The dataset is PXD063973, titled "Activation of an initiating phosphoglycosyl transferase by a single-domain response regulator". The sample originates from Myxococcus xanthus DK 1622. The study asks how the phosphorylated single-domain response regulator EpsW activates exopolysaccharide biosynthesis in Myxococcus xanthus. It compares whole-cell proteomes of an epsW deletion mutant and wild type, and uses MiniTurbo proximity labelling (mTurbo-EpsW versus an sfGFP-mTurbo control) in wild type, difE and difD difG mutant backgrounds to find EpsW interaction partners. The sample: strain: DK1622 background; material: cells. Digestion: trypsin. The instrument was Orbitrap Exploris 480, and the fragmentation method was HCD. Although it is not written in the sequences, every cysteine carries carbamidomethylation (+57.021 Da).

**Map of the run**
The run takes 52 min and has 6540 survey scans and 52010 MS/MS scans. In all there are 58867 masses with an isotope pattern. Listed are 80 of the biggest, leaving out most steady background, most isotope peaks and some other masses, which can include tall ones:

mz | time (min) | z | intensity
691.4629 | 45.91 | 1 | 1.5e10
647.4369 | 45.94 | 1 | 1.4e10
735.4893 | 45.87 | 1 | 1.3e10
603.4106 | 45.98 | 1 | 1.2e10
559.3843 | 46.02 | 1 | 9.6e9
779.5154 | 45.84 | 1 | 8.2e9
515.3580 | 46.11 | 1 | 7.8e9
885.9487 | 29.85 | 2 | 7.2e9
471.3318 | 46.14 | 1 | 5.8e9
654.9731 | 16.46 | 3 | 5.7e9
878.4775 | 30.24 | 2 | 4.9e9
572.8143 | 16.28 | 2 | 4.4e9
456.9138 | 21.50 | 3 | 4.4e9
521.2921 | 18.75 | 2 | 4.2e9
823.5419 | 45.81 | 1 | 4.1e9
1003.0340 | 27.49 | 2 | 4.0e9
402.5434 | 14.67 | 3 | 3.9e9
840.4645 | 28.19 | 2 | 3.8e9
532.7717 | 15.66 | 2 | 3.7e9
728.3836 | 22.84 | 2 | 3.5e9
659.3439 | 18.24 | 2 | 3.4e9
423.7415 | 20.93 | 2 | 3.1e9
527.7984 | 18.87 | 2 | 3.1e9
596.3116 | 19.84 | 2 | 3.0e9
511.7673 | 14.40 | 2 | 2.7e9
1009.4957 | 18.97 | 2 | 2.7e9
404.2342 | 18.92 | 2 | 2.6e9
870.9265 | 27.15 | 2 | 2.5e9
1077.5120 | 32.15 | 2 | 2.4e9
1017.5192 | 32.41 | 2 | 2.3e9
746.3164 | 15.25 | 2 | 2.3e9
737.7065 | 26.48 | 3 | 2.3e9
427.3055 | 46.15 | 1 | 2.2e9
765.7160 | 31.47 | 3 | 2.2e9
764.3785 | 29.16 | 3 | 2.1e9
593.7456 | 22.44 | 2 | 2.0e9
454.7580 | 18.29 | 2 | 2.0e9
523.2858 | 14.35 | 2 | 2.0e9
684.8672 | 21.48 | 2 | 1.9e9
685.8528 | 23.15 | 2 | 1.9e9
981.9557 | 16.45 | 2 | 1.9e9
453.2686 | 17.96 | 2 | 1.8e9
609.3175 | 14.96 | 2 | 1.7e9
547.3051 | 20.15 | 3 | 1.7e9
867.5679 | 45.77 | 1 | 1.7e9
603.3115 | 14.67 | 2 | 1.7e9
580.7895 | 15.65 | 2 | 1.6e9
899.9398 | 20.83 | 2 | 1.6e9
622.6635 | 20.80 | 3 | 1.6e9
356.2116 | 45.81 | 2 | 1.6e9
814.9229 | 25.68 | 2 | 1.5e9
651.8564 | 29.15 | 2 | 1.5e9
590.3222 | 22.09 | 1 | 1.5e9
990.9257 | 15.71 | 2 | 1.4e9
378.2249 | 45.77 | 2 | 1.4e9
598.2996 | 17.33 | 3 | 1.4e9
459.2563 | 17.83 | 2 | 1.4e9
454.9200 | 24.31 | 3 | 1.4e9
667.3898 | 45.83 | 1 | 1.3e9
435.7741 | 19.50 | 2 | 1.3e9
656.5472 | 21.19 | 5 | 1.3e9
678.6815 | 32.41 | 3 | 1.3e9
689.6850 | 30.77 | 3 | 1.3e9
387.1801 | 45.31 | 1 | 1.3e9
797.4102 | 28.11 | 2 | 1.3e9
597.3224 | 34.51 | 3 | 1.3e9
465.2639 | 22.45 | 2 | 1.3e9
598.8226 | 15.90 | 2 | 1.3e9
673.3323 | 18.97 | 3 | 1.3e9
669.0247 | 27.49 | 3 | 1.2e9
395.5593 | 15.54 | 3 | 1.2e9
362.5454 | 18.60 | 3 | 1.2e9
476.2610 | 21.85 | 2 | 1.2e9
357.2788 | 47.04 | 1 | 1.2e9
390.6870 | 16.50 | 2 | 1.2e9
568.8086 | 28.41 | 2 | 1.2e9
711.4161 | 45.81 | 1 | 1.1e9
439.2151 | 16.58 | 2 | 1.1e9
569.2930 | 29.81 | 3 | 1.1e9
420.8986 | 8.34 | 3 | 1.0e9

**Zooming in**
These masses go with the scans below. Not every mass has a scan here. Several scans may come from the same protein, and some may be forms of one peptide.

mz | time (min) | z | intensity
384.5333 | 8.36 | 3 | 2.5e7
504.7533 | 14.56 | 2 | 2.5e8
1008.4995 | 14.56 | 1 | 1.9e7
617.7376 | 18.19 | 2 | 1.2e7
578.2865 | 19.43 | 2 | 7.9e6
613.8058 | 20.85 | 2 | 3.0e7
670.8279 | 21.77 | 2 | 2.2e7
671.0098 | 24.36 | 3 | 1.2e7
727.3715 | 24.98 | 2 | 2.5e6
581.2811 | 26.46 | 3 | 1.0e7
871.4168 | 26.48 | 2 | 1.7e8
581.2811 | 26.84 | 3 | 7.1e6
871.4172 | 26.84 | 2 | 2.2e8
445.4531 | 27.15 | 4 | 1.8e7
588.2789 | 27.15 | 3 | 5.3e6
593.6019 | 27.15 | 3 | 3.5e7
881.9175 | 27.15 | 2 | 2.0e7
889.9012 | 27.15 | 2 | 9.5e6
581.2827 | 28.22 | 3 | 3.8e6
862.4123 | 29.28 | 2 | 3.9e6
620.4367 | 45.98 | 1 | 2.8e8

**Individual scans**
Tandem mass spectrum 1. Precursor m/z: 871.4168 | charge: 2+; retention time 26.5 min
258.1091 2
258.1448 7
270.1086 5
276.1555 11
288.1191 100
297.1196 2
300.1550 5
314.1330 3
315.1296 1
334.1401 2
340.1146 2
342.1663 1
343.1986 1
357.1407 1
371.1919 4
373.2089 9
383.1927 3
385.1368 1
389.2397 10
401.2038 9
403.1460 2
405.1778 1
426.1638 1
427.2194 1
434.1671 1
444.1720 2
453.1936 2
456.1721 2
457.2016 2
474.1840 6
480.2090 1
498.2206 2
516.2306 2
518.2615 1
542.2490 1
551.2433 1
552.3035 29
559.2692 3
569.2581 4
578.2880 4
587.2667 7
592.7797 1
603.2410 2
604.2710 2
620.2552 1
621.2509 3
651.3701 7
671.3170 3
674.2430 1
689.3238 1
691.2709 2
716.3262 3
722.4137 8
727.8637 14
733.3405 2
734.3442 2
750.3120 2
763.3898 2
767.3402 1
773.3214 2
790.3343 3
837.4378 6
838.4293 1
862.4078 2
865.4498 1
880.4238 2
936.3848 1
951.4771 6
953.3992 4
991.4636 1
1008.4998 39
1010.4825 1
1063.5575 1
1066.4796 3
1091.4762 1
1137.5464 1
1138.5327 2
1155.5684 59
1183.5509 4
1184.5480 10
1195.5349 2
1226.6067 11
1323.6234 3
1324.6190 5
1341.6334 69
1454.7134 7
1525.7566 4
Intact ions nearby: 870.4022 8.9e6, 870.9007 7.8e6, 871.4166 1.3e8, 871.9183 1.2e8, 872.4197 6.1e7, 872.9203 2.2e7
Interpretation: SEALN[Deamidated]AFGNDAVYIEK
How sure: very strong, 99%
Protein: Propionyl-CoA carboxylase, alpha subunit (pccA, Q1DDA2)
Matched peaks: y2 +EK 276.1555, y3 +I 389.2397, y4 +Y 552.3035, y5 +V 651.3701, y6 +A 722.4137, y7 +D 837.4378, y8 +N 951.4771, y9 +G 1008.4998, y10 +F 1155.5684, y10(2+) 578.2880, y11 +A 1226.6067, y12 +N[Deamidated] 1341.6334, y12(2+) 671.3170, y13 +L 1454.7134, y13(2+) 727.8637, y14 +A 1525.7566, b3 +SEA 288.1191, b4 +L 401.2038, b5 +N[Deamidated] 516.2306, b6 +A 587.2667, y2-H2O 258.1448, y10-NH3 1138.5327, y12-H2O 1323.6234, b3-H2O 270.1086, b4-H2O 383.1927, b5-H2O 498.2206, b6-H2O 569.2581, b7-H2O 716.3262, a4 373.2089, a6 559.2692, precursor-H2O(2+) 862.4078, int(ALN[Deamidated]) 300.1550, int(N[Deamidated]AF) 334.1401, int(ALN[Deamidated]A) 371.1919, int(FGND) 434.1671, y12-H2O iso1 1324.6190

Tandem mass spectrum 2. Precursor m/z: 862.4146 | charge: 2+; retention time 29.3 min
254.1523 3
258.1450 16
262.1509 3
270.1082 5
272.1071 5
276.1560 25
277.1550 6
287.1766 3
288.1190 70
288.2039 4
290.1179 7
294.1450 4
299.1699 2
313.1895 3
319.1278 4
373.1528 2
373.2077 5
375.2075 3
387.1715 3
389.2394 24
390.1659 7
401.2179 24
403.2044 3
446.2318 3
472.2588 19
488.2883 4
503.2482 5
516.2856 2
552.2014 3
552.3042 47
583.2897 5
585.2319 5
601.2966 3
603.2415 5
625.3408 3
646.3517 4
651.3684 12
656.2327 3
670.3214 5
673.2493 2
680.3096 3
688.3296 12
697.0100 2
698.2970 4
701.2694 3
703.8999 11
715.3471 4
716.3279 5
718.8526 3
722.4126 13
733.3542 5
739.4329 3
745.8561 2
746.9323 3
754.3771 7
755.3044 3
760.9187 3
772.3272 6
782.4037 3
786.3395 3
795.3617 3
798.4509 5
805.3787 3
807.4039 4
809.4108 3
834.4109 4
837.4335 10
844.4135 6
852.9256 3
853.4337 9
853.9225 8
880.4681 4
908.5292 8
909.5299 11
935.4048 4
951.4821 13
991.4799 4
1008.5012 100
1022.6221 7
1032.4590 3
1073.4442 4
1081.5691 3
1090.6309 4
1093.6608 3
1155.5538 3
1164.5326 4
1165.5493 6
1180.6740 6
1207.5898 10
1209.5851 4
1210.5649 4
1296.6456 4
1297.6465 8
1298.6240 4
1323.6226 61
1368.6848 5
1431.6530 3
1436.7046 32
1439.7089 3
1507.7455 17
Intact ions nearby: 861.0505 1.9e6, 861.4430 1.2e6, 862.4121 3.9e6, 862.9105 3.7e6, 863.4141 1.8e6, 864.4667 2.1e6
Against scan 1, this peptide measures about 18.00 Da lighter. Recurring here: scan 1's y3, y4, y5, y6, y7, y8, y9 and y10. Shifted by that mass, divided by the ion's charge: that scan's y12 to 1323.6226, y13 to 1436.7046, y13(2+) to 718.8526, y14 to 1507.7455.
Interpretation: SEALN[Ammonia-loss]AFGNDAVYIEK
How sure: moderate, 70%
Protein: Propionyl-CoA carboxylase, alpha subunit (pccA, Q1DDA2), if the peptide is right
Matched peaks: y2 +EK 276.1560, y3 +I 389.2394, y4 +Y 552.3042, y5 +V 651.3684, y6 +A 722.4126, y7 +D 837.4335, y8 +N 951.4821, y9 +G 1008.5012, y10 +F 1155.5538, y12 +N[Ammonia-loss]A 1323.6226, y13 +L 1436.7046, y13(2+) 718.8526, y14 +A 1507.7455, y14(2+) 754.3771, b3 +SEA 288.1190, b7 716.3279, b11 1073.4442, y2-H2O 258.1450, y9-NH3 991.4799, y11-NH3 1209.5851, y14-NH3(2+) 745.8561, b3-H2O 270.1082, b14-NH3 1431.6530, a7 688.3296, int(YI) 277.1550, int(N[Ammonia-loss]AFG) 373.1528

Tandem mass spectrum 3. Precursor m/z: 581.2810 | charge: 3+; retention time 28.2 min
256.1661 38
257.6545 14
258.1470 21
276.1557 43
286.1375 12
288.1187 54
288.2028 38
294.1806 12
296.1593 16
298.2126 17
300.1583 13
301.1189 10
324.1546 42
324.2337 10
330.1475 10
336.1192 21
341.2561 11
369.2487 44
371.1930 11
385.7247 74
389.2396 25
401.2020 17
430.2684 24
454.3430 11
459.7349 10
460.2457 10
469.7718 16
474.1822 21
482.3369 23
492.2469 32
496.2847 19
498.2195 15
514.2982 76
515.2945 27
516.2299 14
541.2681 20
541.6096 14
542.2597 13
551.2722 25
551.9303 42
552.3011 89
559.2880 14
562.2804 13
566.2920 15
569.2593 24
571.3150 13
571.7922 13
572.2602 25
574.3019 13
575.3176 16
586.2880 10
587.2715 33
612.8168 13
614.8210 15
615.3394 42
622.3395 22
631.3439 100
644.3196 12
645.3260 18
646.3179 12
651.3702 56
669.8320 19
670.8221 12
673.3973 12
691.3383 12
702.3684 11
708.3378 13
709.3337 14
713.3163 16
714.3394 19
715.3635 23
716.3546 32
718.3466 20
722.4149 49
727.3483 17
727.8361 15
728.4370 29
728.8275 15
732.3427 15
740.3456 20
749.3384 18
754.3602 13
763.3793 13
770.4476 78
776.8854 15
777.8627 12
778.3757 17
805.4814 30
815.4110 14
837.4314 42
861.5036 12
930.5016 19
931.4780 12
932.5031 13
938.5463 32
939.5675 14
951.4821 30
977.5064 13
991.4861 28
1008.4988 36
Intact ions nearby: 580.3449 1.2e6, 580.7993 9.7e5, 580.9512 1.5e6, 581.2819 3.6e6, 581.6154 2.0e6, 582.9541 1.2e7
The same neutral mass as scan 1, in a different charge state, but 2 min later. The peaks in common include scan 1's y2, y3, y4, y5, y6, y7, y8 and y9.
Interpretation: SEALN[Deamidated]AFGNDAVYIEK
How sure: very strong, 98%
Protein: Propionyl-CoA carboxylase, alpha subunit (pccA, Q1DDA2)
Matched peaks: y2 +EK 276.1557, y3 +I 389.2396, y4 +Y 552.3011, y5 +V 651.3702, y6 +A 722.4149, y7 +D 837.4314, y8 +N 951.4821, y9 +G 1008.4988, y14(2+) 763.3793, b3 +SEA 288.1187, b4 +L 401.2020, b5 +N[Deamidated] 516.2299, b6 +A 587.2715, y2-H2O 258.1470, b5-H2O 498.2195, b6-H2O 569.2593, int(DAV) 286.1375, int(ALN[Deamidated]A) 371.1930

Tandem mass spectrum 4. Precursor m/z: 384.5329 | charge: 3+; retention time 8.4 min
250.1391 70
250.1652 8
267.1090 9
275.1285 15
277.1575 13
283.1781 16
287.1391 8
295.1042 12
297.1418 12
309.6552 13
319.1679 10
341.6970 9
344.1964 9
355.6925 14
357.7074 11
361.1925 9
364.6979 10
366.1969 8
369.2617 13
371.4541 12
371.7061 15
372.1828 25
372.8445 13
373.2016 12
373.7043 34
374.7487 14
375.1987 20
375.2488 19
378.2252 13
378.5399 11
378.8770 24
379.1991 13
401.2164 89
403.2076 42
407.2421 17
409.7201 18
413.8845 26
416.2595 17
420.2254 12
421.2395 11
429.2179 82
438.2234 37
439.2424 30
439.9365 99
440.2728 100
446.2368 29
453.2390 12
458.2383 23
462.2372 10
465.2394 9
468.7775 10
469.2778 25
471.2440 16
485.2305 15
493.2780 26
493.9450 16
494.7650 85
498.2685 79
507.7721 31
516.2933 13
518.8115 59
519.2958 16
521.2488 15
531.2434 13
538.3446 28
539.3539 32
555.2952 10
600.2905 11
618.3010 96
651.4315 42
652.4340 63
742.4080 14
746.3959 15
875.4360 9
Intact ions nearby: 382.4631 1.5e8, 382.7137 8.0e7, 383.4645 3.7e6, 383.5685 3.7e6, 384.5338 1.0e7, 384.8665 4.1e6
Interpretation: YLEKPHHVE
How sure: very strong, 99%
Protein: Propionyl-CoA carboxylase, alpha subunit (pccA, Q1DDA2)
Matched peaks: y4 521.2488, y5 +P 618.3010, y5(2+) 309.6552, y6 +K 746.3959, y6(2+) 373.7043, y7 +E 875.4360, y7(2+) 438.2234, y8(2+) +L 494.7650, b2 +YL 277.1575, b7(2+) 453.2390, y5-H2O 600.2905, y6-H2O(2+) 364.6979, y7-H2O(2+) 429.2179

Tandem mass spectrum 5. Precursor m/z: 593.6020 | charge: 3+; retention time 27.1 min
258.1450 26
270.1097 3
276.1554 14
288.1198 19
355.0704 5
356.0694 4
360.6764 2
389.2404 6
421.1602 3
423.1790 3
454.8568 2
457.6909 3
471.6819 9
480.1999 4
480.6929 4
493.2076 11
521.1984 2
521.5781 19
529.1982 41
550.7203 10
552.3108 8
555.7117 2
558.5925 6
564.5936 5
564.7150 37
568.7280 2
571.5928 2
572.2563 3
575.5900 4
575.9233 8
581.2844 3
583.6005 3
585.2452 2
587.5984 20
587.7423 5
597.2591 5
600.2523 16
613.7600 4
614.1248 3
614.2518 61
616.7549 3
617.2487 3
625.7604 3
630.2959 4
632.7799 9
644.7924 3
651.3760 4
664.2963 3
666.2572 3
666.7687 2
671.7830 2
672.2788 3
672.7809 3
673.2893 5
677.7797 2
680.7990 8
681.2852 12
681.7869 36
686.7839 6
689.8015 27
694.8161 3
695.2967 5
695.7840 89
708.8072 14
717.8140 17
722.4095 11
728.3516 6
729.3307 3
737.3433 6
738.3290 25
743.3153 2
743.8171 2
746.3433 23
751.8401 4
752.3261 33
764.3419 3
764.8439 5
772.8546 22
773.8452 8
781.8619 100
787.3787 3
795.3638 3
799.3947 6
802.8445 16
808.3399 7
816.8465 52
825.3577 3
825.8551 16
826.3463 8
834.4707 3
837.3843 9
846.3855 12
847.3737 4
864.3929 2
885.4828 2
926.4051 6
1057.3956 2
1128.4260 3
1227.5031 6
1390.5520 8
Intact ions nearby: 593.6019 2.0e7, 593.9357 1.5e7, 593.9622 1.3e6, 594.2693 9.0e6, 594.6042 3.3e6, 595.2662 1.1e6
Relative to scan 3, this peptide measures about 36.96 Da heavier. The peaks in common include scan 3's b3, y2, y3, y5 and y6. Moved by the same mass, divided by the ion's charge: that scan's y14(2+) to 781.8619.
Interpretation: SEALNAFGNDAVYIEK and a calcium ion in place of two protons (+37.947 Da), position not fixed by the fragments
How sure: strong, 90%
Protein: Propionyl-CoA carboxylase, alpha subunit (pccA, Q1DDA2)
Matched peaks: y2 +EK 276.1554, y3 +I 389.2404, y5 +VY 651.3760, y6 +A 722.4095, y10(2+) 597.2591, y11(2+) +A 632.7799, y12(2+) +N 689.8015, y13(2+) +L 746.3433, y14(2+) +A 781.8619, y14(3+) 521.5781, y15(2+) +E 846.3855, y15(3+) 564.5936, b3 +SEA 288.1198, b10 1057.3956, b11 +A 1128.4260, b12 +V 1227.5031, b13 +Y 1390.5520, y2-H2O 258.1450, y12-H2O(2+) 680.7990, y12-NH3(2+) 681.2852, y13-H2O(2+) 737.3433, y14-H2O(2+) 772.8546, y15-H2O(2+) 837.3843, b3-H2O 270.1097, precursor-H2O(3+) 587.5984

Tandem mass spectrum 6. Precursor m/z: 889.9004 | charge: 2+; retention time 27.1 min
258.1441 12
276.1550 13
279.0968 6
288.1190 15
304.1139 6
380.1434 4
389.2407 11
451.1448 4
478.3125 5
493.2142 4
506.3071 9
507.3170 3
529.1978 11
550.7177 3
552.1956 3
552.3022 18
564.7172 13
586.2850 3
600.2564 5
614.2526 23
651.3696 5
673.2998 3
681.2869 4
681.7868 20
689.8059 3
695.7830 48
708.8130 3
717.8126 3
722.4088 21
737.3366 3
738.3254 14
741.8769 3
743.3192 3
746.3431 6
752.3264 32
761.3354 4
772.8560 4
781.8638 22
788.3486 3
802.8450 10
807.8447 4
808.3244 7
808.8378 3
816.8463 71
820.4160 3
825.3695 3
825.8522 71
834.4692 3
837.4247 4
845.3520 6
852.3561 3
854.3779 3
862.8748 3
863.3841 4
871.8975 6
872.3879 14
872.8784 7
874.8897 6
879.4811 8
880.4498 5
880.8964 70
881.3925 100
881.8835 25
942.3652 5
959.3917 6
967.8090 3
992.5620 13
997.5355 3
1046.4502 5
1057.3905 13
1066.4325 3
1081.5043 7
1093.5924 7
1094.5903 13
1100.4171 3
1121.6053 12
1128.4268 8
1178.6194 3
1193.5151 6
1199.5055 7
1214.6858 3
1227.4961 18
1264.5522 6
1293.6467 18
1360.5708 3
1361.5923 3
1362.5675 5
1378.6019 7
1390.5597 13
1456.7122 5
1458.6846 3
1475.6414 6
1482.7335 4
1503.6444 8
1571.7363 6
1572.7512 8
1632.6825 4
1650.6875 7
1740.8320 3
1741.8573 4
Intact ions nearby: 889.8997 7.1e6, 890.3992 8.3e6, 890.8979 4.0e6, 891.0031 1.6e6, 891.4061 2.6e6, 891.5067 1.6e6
Same neutral mass and time as scan 5, whose b13, y2, y3, y5, y6, y12(2+), y13(2+) and y14(2+) are here too. So this is probably the same peptide, although on its own this scan gives no match.
Interpretation: unknown

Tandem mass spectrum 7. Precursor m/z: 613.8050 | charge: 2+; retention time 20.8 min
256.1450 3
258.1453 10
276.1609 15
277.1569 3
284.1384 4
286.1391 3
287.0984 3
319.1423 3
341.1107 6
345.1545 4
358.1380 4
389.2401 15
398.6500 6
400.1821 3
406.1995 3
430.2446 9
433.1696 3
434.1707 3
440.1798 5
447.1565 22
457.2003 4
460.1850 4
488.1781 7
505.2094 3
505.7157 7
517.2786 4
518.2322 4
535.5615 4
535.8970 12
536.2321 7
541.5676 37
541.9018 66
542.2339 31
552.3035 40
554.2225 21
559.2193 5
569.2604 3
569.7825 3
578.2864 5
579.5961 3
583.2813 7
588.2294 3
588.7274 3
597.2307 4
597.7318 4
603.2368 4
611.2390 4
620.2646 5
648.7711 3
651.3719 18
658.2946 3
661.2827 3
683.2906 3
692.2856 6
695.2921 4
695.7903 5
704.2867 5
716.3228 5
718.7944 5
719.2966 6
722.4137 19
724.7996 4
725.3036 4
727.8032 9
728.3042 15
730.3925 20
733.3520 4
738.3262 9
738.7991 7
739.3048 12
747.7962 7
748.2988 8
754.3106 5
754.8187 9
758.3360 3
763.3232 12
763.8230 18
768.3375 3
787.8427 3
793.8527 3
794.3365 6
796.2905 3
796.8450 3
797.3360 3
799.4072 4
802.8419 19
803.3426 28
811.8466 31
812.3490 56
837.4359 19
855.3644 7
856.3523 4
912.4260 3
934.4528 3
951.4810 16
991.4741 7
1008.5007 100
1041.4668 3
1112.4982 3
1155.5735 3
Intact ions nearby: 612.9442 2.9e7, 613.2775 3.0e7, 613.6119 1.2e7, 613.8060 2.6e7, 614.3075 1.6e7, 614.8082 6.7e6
Against scan 1, the neutral mass is about 515.22 Da lighter. Recurring here: scan 1's y4, y5, y6, y7, y8, y9, y10 and y10(2+).
Interpretation: AFGNDAVYIEK
How sure: very strong, 99%
Protein: Propionyl-CoA carboxylase, alpha subunit (pccA, Q1DDA2)
Matched peaks: y3 +IEK 389.2401, y4 +Y 552.3035, y5 +V 651.3719, y6 +A 722.4137, y7 +D 837.4359, y8 +N 951.4810, y9 +G 1008.5007, y10 +F 1155.5735, y10(2+) 578.2864, b5 505.2094, y2-H2O 258.1453, y8-NH3 934.4528, y9-NH3 991.4741, b5-NH3 488.1781, b6-NH3 559.2193, int(DAV) 286.1391, int(GND) 287.0984, int(FGN) 319.1423, int(GNDA) 358.1380, int(NDAV) 400.1821, int(YIE) 406.1995, int(FGND) 434.1707

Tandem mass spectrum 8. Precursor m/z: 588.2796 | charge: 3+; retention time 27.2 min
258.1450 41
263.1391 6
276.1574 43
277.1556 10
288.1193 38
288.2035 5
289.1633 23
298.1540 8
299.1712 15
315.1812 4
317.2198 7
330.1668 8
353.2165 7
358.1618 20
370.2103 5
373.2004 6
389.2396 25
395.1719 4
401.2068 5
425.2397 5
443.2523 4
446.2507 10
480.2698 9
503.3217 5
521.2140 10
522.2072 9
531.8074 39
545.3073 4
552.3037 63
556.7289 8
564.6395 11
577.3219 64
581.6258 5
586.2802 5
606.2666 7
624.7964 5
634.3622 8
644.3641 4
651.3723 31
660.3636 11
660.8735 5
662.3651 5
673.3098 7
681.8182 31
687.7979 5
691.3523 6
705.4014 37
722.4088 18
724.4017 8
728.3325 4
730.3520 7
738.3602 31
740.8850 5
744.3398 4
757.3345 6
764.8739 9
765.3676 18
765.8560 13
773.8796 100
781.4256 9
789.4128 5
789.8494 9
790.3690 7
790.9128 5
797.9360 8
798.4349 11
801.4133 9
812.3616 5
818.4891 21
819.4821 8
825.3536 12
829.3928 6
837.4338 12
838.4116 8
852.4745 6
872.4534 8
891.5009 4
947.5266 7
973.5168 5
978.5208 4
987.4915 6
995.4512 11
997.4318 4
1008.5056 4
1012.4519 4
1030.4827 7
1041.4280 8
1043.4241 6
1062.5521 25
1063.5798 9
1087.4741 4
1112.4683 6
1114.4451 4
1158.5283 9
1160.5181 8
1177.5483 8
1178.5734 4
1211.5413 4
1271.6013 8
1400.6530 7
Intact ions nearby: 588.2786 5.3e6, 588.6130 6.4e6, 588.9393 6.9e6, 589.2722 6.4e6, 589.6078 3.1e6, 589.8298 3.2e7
Relative to scan 5, this peptide measures about 15.97 Da lighter. Shared peaks include scan 5's b3, y2, y3, y5 and y6. Moved by the same mass, divided by the ion's charge: that scan's b10 to 1041.4280, b11 to 1112.4683, b12 to 1211.5413, y11(2+) to 624.7964, y12(2+) to 681.8182.
Interpretation: SEALNAFGNDAVYIEK with a sodium ion in place of a proton (+21.982 Da) (unlocalised)
How sure: strong, 90%
Protein: Propionyl-CoA carboxylase, alpha subunit (pccA, Q1DDA2)
Matched peaks: y2 +EK 276.1574, y3 +I 389.2396, y4 +Y 552.3037, y5 +V 651.3723, y6 +A 722.4088, y9 +GND[Cation:Na] 1030.4827, y10 +F 1177.5483, y11(2+) +A 624.7964, y12(2+) +N 681.8182, y13(2+) +L 738.3602, y14(2+) +A 773.8796, y15(2+) +E 838.4116, b3 +SEA 288.1193, b4 +L 401.2068, b6 +NA 586.2802, b8 +FG 790.3690, b10 +ND[Cation:Na] 1041.4280, b11 +A 1112.4683, b12 +V 1211.5413, y2-H2O 258.1450, y10-NH3 1160.5181, y12-NH3(2+) 673.3098, y14-H2O(2+) 764.8739, y14-NH3(2+) 765.3676, y15-H2O(2+) 829.3928, int(VY) 263.1391, int(YI) 277.1556, int(ALN) 299.1712, int(ALNA) 370.2103

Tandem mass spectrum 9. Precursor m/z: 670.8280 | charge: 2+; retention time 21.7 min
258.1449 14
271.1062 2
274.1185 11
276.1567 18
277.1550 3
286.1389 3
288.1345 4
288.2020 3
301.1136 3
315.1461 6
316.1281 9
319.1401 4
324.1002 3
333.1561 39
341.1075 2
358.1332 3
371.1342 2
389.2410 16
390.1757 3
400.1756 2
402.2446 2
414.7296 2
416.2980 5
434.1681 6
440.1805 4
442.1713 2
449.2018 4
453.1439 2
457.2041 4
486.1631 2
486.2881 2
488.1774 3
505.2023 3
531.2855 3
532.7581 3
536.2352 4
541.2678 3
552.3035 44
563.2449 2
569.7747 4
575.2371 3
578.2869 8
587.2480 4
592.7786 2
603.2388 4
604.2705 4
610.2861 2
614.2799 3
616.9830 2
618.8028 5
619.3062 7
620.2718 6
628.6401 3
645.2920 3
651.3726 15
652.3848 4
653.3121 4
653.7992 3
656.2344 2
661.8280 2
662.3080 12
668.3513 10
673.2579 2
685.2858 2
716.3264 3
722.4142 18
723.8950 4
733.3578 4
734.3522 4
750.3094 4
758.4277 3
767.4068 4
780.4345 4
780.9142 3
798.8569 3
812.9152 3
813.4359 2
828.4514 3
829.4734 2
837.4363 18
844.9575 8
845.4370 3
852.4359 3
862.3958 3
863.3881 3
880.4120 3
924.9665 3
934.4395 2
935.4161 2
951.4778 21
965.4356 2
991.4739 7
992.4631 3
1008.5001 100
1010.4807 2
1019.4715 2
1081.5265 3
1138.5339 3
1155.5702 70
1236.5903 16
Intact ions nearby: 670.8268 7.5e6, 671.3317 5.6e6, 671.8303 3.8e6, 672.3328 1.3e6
Relative to scan 7, the neutral mass is about 114.05 Da heavier. The peaks in common include scan 7's y4, y5, y6, y7, y8, y9, y10 and y10(2+).
Interpretation: NAFGNDAVYIEK
How sure: very strong, 99%
Protein: Propionyl-CoA carboxylase, alpha subunit (pccA, Q1DDA2)
Matched peaks: y2 +EK 276.1567, y3 +I 389.2410, y4 +Y 552.3035, y5 +V 651.3726, y6 +A 722.4142, y7 +D 837.4363, y8 +N 951.4778, y9 +G 1008.5001, y10 +F 1155.5702, y10(2+) 578.2869, b3 +NAF 333.1561, b4 +G 390.1757, y2-H2O 258.1449, y9-NH3 991.4739, y10-NH3 1138.5339, y10-NH3(2+) 569.7747, b3-H2O 315.1461, b3-NH3 316.1281, b7-NH3 673.2579, precursor-H2O(2+) 661.8280, int(YI) 277.1550, int(DAV) 286.1389, int(NDA) 301.1136, int(FGN) 319.1401, int(GNDA) 358.1332, int(FGND) 434.1681, int(DAVY) 449.2018

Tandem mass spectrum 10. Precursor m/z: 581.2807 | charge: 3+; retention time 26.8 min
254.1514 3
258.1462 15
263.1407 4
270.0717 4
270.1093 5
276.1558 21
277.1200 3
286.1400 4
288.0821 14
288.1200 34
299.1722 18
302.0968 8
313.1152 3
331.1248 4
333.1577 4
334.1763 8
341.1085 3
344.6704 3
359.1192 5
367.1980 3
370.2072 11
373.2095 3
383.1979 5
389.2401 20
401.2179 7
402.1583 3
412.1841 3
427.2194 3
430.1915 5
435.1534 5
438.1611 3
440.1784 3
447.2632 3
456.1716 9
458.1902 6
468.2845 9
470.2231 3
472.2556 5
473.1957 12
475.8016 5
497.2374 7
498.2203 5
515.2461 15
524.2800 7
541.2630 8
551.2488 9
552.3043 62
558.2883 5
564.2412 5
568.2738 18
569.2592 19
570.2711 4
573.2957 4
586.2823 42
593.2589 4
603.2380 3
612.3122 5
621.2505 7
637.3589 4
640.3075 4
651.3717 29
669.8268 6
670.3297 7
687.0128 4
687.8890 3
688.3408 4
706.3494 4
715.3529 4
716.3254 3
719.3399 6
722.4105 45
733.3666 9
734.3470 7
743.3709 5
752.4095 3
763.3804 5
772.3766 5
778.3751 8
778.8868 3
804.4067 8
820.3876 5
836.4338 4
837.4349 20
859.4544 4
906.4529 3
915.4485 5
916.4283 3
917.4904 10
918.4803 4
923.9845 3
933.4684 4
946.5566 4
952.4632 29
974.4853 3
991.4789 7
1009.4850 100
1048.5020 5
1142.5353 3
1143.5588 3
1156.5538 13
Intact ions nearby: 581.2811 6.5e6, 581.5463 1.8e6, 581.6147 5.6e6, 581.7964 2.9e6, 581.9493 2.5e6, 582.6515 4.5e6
Same precursor as scan 3. A modification may sit on another residue here, which would move the fragments between the two sites. Recurring here: scan 3's b3, y2, y3, y4, y5, y6, y7 and y14(2+).
Interpretation: SEALNAFGN[Deamidated]DAVYIEK
How sure: very strong, 99%
Protein: Propionyl-CoA carboxylase, alpha subunit (pccA, Q1DDA2)
Matched peaks: y2 +EK 276.1558, y3 +I 389.2401, y4 +Y 552.3043, y5 +V 651.3717, y6 +A 722.4105, y7 +D 837.4349, y8 +N[Deamidated] 952.4632, y9 +G 1009.4850, y10 +F 1156.5538, y14(2+) 763.3804, b3 +SEA 288.1200, b5 +LN 515.2461, b6 +A 586.2823, y2-H2O 258.1462, y9-H2O 991.4789, y10-NH3(2+) 570.2711, b3-H2O 270.1093, b5-H2O 497.2374, b5-NH3 498.2203, b6-H2O 568.2738, b6-NH3 569.2592, b7-NH3 716.3254, a6 558.2883, int(VY) 263.1407, int(DAV) 286.1400, int(GN[Deamidated]D) 288.0821, int(ALN) 299.1722, int(N[Deamidated]DA) 302.0968, int(NAF) 333.1577, int(AVY) 334.1763, int(GN[Deamidated]DA) 359.1192, int(ALNA) 370.2072, int(FGN[Deamidated]D) 435.1534, int(AVYI) 447.2632

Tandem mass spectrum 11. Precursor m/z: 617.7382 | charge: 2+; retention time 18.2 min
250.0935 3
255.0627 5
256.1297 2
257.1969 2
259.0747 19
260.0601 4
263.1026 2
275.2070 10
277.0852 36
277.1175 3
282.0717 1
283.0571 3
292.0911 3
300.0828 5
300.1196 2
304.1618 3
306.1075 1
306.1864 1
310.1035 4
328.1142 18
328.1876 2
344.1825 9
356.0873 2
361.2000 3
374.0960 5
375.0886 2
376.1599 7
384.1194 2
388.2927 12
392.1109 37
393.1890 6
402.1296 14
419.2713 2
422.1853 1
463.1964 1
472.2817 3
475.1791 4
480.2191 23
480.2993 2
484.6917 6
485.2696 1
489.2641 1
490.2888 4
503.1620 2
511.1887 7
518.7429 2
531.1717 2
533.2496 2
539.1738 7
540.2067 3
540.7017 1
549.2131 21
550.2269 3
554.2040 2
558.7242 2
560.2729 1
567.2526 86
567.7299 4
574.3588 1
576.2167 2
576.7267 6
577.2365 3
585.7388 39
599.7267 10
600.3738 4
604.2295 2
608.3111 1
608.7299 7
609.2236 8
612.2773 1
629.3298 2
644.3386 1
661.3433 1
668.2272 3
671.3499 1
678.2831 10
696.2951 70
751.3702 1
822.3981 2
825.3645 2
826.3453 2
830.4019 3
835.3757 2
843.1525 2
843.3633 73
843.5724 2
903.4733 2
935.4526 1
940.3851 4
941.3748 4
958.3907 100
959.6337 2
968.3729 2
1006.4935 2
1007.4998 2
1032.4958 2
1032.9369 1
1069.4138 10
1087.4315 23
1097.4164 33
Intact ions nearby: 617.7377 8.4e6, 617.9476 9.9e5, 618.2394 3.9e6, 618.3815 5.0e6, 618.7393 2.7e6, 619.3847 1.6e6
Interpretation: M[Oxidation]EDFESSW[Dioxidation]R
How sure: strong, 90%
Protein: Propionyl-CoA carboxylase, alpha subunit (pccA, Q1DDA2)
Matched peaks: y2 +W[Dioxidation]R 393.1890, y3 +S 480.2191, y4 +S 567.2526, y5 +E 696.2951, y6 +F 843.3633, y6(2+) 422.1853, y7 +D 958.3907, y8 +E 1087.4315, b2 +M[Oxidation]E 277.0852, b3 +D 392.1109, b5 +FE 668.2272, y2-NH3 376.1599, y3-NH3 463.1964, y4-NH3 550.2269, y5-H2O 678.2831, y7-H2O 940.3851, y8-H2O 1069.4138, b2-H2O 259.0747, b3-CH4SO 328.1142, b4-CH4SO 475.1791, b5-CH4SO 604.2295, precursor-CH4SO(2+) 585.7388, precursor-H2O(2+) 608.7299, precursor-NH3(2+) 609.2236, int(DF) 263.1026, int(FE) 277.1175, int(SW[Dioxidation]) 306.1075

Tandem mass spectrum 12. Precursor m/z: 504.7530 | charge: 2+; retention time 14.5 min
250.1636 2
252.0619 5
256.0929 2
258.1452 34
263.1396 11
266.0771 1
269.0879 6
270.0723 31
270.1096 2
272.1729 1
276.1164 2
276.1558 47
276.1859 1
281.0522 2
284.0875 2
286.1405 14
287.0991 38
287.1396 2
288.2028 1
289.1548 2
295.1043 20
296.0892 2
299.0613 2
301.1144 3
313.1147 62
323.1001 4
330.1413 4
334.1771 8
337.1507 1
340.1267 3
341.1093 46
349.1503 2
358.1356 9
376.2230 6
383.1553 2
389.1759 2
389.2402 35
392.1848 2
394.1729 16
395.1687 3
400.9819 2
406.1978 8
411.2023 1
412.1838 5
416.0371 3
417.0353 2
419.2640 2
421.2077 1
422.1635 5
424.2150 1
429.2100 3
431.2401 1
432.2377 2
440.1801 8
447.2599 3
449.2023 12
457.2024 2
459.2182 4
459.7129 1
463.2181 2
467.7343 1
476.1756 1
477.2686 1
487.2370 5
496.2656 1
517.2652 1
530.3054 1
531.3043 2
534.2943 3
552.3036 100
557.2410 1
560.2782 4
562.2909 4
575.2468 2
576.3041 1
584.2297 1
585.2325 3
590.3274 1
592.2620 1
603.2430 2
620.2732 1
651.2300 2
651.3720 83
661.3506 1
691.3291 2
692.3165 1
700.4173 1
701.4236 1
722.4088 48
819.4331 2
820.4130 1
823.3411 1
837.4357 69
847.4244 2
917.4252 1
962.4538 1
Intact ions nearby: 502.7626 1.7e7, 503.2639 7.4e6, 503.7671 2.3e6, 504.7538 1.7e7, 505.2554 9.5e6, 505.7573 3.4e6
Against scan 7, the neutral mass is about 218.10 Da lighter. Shared peaks include that scan's y3, y4, y5, y6 and y7. Moved by the same mass: that scan's b5 to 287.0991 (b3 here).
Interpretation: GNDAVYIEK
How sure: very strong, 99%
Protein: Propionyl-CoA carboxylase, alpha subunit (pccA, Q1DDA2)
Matched peaks: y2 +EK 276.1558, y3 +I 389.2402, y4 +Y 552.3036, y5 +V 651.3720, y6 +A 722.4088, y7 +D 837.4357, b3 +GND 287.0991, b4 +A 358.1356, b5 +V 457.2024, b6 +Y 620.2732, y2-H2O 258.1452, y4-H2O 534.2943, y7-H2O 819.4331, y7-NH3 820.4130, y8-NH3(2+) 467.7343, b3-H2O 269.0879, b3-NH3 270.0723, b4-H2O 340.1267, b4-NH3 341.1093, b5-NH3 440.1801, b6-NH3 603.2430, a4 330.1413, a5 429.2100, int(VY) 263.1396, int(DAV) 286.1405, int(NDA) 301.1144, int(AVY) 334.1771, int(VYI) 376.2230, int(YIE) 406.1978, int(AVYI) 447.2599, int(DAVY) 449.2023

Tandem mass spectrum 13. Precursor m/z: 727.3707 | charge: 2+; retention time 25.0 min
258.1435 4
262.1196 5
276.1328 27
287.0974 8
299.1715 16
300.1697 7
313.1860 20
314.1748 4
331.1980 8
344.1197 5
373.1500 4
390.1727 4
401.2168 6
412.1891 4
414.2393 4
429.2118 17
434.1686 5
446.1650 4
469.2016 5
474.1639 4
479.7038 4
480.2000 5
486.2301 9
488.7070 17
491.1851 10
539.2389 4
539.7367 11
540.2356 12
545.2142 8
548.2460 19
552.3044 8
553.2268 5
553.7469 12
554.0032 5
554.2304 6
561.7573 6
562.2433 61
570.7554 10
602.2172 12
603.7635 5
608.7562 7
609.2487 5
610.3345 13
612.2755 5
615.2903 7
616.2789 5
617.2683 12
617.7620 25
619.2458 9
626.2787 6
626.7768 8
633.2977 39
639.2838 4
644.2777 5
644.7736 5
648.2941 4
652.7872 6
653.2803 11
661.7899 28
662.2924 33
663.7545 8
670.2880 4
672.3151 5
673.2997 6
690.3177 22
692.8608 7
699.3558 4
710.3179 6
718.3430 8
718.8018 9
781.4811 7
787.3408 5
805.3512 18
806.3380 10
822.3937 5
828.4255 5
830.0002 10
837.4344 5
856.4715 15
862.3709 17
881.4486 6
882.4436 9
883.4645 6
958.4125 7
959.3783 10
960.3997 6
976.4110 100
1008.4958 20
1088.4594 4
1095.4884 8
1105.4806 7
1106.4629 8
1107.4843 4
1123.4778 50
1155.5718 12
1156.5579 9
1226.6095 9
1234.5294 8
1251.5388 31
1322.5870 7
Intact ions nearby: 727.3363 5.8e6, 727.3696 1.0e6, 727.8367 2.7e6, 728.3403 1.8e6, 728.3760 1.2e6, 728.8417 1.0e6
Relative to scan 9, this peptide measures about 113.09 Da heavier. Recurring here: that scan's y4, y7, y9 and y10.
Interpretation: LNAFGNDAVYIEK
How sure: moderate, 75%
Protein: Propionyl-CoA carboxylase, alpha subunit (pccA, Q1DDA2), if the peptide is right
Matched peaks: y4 552.3044, y7 +DAV 837.4344, y9 +GN 1008.4958, y10 +F 1155.5718, y11 +A 1226.6095, b3 +LNA 299.1715, y2-H2O 258.1435, b4-NH3 429.2118, b5-NH3 486.2301

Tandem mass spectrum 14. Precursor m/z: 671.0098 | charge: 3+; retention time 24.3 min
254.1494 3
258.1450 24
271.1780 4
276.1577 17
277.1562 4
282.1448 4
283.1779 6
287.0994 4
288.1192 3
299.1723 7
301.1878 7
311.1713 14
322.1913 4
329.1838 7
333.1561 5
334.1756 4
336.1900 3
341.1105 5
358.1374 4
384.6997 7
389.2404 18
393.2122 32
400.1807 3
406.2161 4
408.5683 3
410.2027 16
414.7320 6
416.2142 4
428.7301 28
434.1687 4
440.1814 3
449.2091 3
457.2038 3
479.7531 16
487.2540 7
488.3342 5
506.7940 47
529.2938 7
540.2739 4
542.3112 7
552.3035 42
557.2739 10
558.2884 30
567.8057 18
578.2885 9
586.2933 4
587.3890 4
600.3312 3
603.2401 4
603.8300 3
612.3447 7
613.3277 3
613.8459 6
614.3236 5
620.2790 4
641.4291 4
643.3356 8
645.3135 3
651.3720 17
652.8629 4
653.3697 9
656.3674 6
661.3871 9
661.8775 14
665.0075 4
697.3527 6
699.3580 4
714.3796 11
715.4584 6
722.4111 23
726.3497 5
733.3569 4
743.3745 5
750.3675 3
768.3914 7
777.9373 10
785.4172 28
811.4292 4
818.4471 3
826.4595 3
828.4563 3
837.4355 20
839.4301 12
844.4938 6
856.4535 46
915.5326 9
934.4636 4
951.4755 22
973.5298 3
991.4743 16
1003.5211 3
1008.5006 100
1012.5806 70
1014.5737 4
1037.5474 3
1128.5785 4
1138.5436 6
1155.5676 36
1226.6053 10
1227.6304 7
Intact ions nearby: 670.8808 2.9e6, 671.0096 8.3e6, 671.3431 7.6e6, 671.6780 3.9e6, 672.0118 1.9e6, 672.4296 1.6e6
Against scan 9, the neutral mass is about 670.37 Da heavier. Recurring here: scan 9's y4, y5, y6, y7, y8, y9, y10 and y10(2+). Moved by the same mass: that scan's b3 to 1003.5211 (b10 here).
Interpretation: AAKSEALNAFGNDAVYIEK
How sure: very strong, 99%
Protein: Propionyl-CoA carboxylase, alpha subunit (pccA, Q1DDA2)
Matched peaks: y2 +EK 276.1577, y3 +I 389.2404, y4 +Y 552.3035, y5 +V 651.3720, y6 +A 722.4111, y7 +D 837.4355, y8 +N 951.4755, y9 +G 1008.5006, y10 +F 1155.5676, y10(2+) 578.2885, y11 +A 1226.6053, b3 +AAK 271.1780, b5 +SE 487.2540, b6 +A 558.2884, b7(2+) +L 336.1900, b8 +N 785.4172, b8(2+) 393.2122, b9 +A 856.4535, b9(2+) 428.7301, b10 +F 1003.5211, b13(2+) +GND 645.3135, y2-H2O 258.1450, y9-NH3 991.4743, y10-NH3 1138.5436, b3-NH3 254.1494, b6-H2O 540.2739, b8-NH3 768.3914, b8-NH3(2+) 384.6997, b9-NH3 839.4301, a9 828.4563, precursor-H2O(3+) 665.0075, int(YI) 277.1562, int(GND) 287.0994, int(SEA) 288.1192, int(ALN) 299.1723, int(NAF) 333.1561, int(AVY) 334.1756, int(GNDA) 358.1374, int(NDAV) 400.1807, int(AKSE) 416.2142, int(FGND) 434.1687

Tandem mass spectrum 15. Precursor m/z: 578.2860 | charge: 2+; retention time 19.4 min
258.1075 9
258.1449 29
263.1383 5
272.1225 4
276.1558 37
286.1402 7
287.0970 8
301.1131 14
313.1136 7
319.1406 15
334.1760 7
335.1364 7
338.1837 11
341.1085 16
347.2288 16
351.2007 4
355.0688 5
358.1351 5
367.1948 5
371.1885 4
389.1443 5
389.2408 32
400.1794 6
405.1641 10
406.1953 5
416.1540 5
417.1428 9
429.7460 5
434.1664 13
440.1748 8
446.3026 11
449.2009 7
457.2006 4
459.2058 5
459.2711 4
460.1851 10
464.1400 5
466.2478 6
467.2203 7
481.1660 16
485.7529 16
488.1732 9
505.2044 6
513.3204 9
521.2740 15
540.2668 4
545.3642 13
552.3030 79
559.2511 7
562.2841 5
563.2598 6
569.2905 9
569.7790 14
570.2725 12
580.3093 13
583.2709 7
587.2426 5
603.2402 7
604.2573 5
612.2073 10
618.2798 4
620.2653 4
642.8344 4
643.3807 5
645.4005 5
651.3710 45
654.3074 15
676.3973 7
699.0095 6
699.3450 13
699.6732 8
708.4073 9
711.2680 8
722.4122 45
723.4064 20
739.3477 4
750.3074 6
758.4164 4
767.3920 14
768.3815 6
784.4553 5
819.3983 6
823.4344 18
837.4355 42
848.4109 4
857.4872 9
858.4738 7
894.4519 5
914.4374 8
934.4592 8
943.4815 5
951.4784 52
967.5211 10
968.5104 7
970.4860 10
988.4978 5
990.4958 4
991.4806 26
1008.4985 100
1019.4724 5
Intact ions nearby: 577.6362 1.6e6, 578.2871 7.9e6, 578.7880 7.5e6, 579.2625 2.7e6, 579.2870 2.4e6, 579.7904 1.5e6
Against scan 7, the neutral mass is about 71.04 Da lighter. Shared peaks include scan 7's y3, y4, y5, y6, y7, y8 and y9. Moved by the same mass: that scan's b5 to 434.1664 (b4 here).
Interpretation: FGNDAVYIEK
How sure: very strong, 99%
Protein: Propionyl-CoA carboxylase, alpha subunit (pccA, Q1DDA2)
Matched peaks: y2 +EK 276.1558, y3 +I 389.2408, y4 +Y 552.3030, y5 +V 651.3710, y6 +A 722.4122, y7 +D 837.4355, y8 +N 951.4784, y9 +G 1008.4985, b3 +FGN 319.1406, b4 +D 434.1664, b5 +A 505.2044, y2-H2O 258.1449, y8-NH3 934.4592, y9-H2O 990.4958, y9-NH3 991.4806, b4-H2O 416.1540, b4-NH3 417.1428, b5-NH3 488.1732, b6-NH3 587.2426, b7-NH3 750.3074, precursor-NH3(2+) 569.7790, int(VY) 263.1383, int(DAV) 286.1402, int(GND) 287.0970, int(NDA) 301.1131, int(AVY) 334.1760, int(GNDA) 358.1351, int(YIE) 406.1953, int(DAVY) 449.2009

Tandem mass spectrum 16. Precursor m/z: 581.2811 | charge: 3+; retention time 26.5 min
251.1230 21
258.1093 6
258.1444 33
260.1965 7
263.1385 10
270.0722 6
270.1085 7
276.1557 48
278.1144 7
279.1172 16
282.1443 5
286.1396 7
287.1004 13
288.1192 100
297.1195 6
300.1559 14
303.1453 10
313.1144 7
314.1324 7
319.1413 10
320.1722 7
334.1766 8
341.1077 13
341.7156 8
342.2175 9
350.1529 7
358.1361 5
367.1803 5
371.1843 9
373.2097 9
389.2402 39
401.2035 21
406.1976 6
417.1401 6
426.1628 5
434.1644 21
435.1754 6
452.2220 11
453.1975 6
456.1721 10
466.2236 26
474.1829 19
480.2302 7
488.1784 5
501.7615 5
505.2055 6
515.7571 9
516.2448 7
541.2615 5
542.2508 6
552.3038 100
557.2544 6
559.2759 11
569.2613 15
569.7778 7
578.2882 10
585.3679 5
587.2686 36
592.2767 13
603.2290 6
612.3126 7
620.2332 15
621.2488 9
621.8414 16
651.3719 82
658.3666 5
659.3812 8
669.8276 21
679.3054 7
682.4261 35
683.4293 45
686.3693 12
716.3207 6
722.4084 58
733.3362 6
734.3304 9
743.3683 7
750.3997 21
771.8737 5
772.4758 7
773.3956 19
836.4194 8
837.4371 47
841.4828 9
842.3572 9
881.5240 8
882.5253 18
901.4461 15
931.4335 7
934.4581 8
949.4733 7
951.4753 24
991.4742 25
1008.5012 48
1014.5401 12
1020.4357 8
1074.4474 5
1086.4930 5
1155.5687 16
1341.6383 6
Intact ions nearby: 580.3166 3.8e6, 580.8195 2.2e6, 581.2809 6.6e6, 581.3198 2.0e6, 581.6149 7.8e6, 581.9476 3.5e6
The same precursor as scan 3, but 2 min earlier. Shared peaks include that scan's y2, y3, y4, y5, y6, y7, y8 and y9.
Interpretation: SEALN[Deamidated]AFGNDAVYIEK
How sure: very strong, 98%
Protein: Propionyl-CoA carboxylase, alpha subunit (pccA, Q1DDA2)
Matched peaks: y2 +EK 276.1557, y3 +I 389.2402, y4 +Y 552.3038, y5 +V 651.3719, y6 +A 722.4084, y7 +D 837.4371, y8 +N 951.4753, y9 +G 1008.5012, y10 +F 1155.5687, y10(2+) 578.2882, y12 +N[Deamidated]A 1341.6383, b3 +SEA 288.1192, b4 +L 401.2035, b6 +N[Deamidated]A 587.2686, b7 +F 734.3304, b10 +GND 1020.4357, y2-H2O 258.1444, y8-NH3 934.4581, y9-NH3 991.4742, y10-NH3(2+) 569.7778, b3-H2O 270.1085, b6-H2O 569.2613, b7-H2O 716.3207, b11-NH3 1074.4474, a4 373.2097, a6 559.2759, int(VY) 263.1385, int(DAV) 286.1396, int(GND) 287.1004, int(ALN[Deamidated]) 300.1559, int(FGN) 319.1413, int(AVY) 334.1766, int(GNDA) 358.1361, int(YIE) 406.1976, int(FGND) 434.1644

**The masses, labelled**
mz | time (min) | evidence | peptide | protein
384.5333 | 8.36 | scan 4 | YLEKPHHVE | pccA
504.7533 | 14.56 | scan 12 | GNDAVYIEK | pccA
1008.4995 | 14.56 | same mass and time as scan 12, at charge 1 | GNDAVYIEK | pccA
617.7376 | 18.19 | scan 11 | M[Oxidation]EDFESSW[Dioxidation]R | pccA
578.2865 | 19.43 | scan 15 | FGNDAVYIEK | pccA
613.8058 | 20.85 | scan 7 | AFGNDAVYIEK | pccA
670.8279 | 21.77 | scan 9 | NAFGNDAVYIEK | pccA
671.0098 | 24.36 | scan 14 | AAKSEALNAFGNDAVYIEK | pccA
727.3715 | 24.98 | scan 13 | LNAFGNDAVYIEK (uncertain) | pccA, if the peptide is right
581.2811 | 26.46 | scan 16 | SEALN[Deamidated]AFGNDAVYIEK | pccA
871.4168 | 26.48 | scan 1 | SEALN[Deamidated]AFGNDAVYIEK | pccA
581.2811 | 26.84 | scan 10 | SEALNAFGN[Deamidated]DAVYIEK | pccA
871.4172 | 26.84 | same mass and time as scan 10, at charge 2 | SEALNAFGN[Deamidated]DAVYIEK | pccA
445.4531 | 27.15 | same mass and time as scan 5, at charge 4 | SEALNAFGNDAVYIEK plus a calcium ion in place of two protons (+37.947 Da), site not determined | pccA
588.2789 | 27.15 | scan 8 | SEALNAFGNDAVYIEK with a sodium ion in place of a proton (+21.982 Da); the site is not settled | pccA
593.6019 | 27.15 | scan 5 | SEALNAFGNDAVYIEK with a calcium ion in place of two protons (+37.947 Da) (unlocalised) | pccA
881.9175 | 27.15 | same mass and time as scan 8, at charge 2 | SEALNAFGNDAVYIEK with a sodium ion in place of a proton (+21.982 Da) (unlocalised) | pccA
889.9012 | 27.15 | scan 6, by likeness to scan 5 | SEALNAFGNDAVYIEK with a calcium ion in place of two protons (+37.947 Da); the site is not settled | pccA
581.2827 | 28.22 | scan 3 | SEALN[Deamidated]AFGNDAVYIEK | pccA
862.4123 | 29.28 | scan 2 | SEALN[Ammonia-loss]AFGNDAVYIEK (uncertain) | pccA, if the peptide is right
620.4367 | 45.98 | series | probably an ethoxylated polymer, in a series with steps of C2H4O | -

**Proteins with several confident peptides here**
- Scans 1, 3, 4, 5, 7, 8, 9, 10, 11, 12, 14, 15 and 16: 8 peptides of Propionyl-CoA carboxylase, alpha subunit (pccA, Q1DDA2). These scans cover residues 176-212 of its 505 residues. Scans 2 and 13 may belong here too.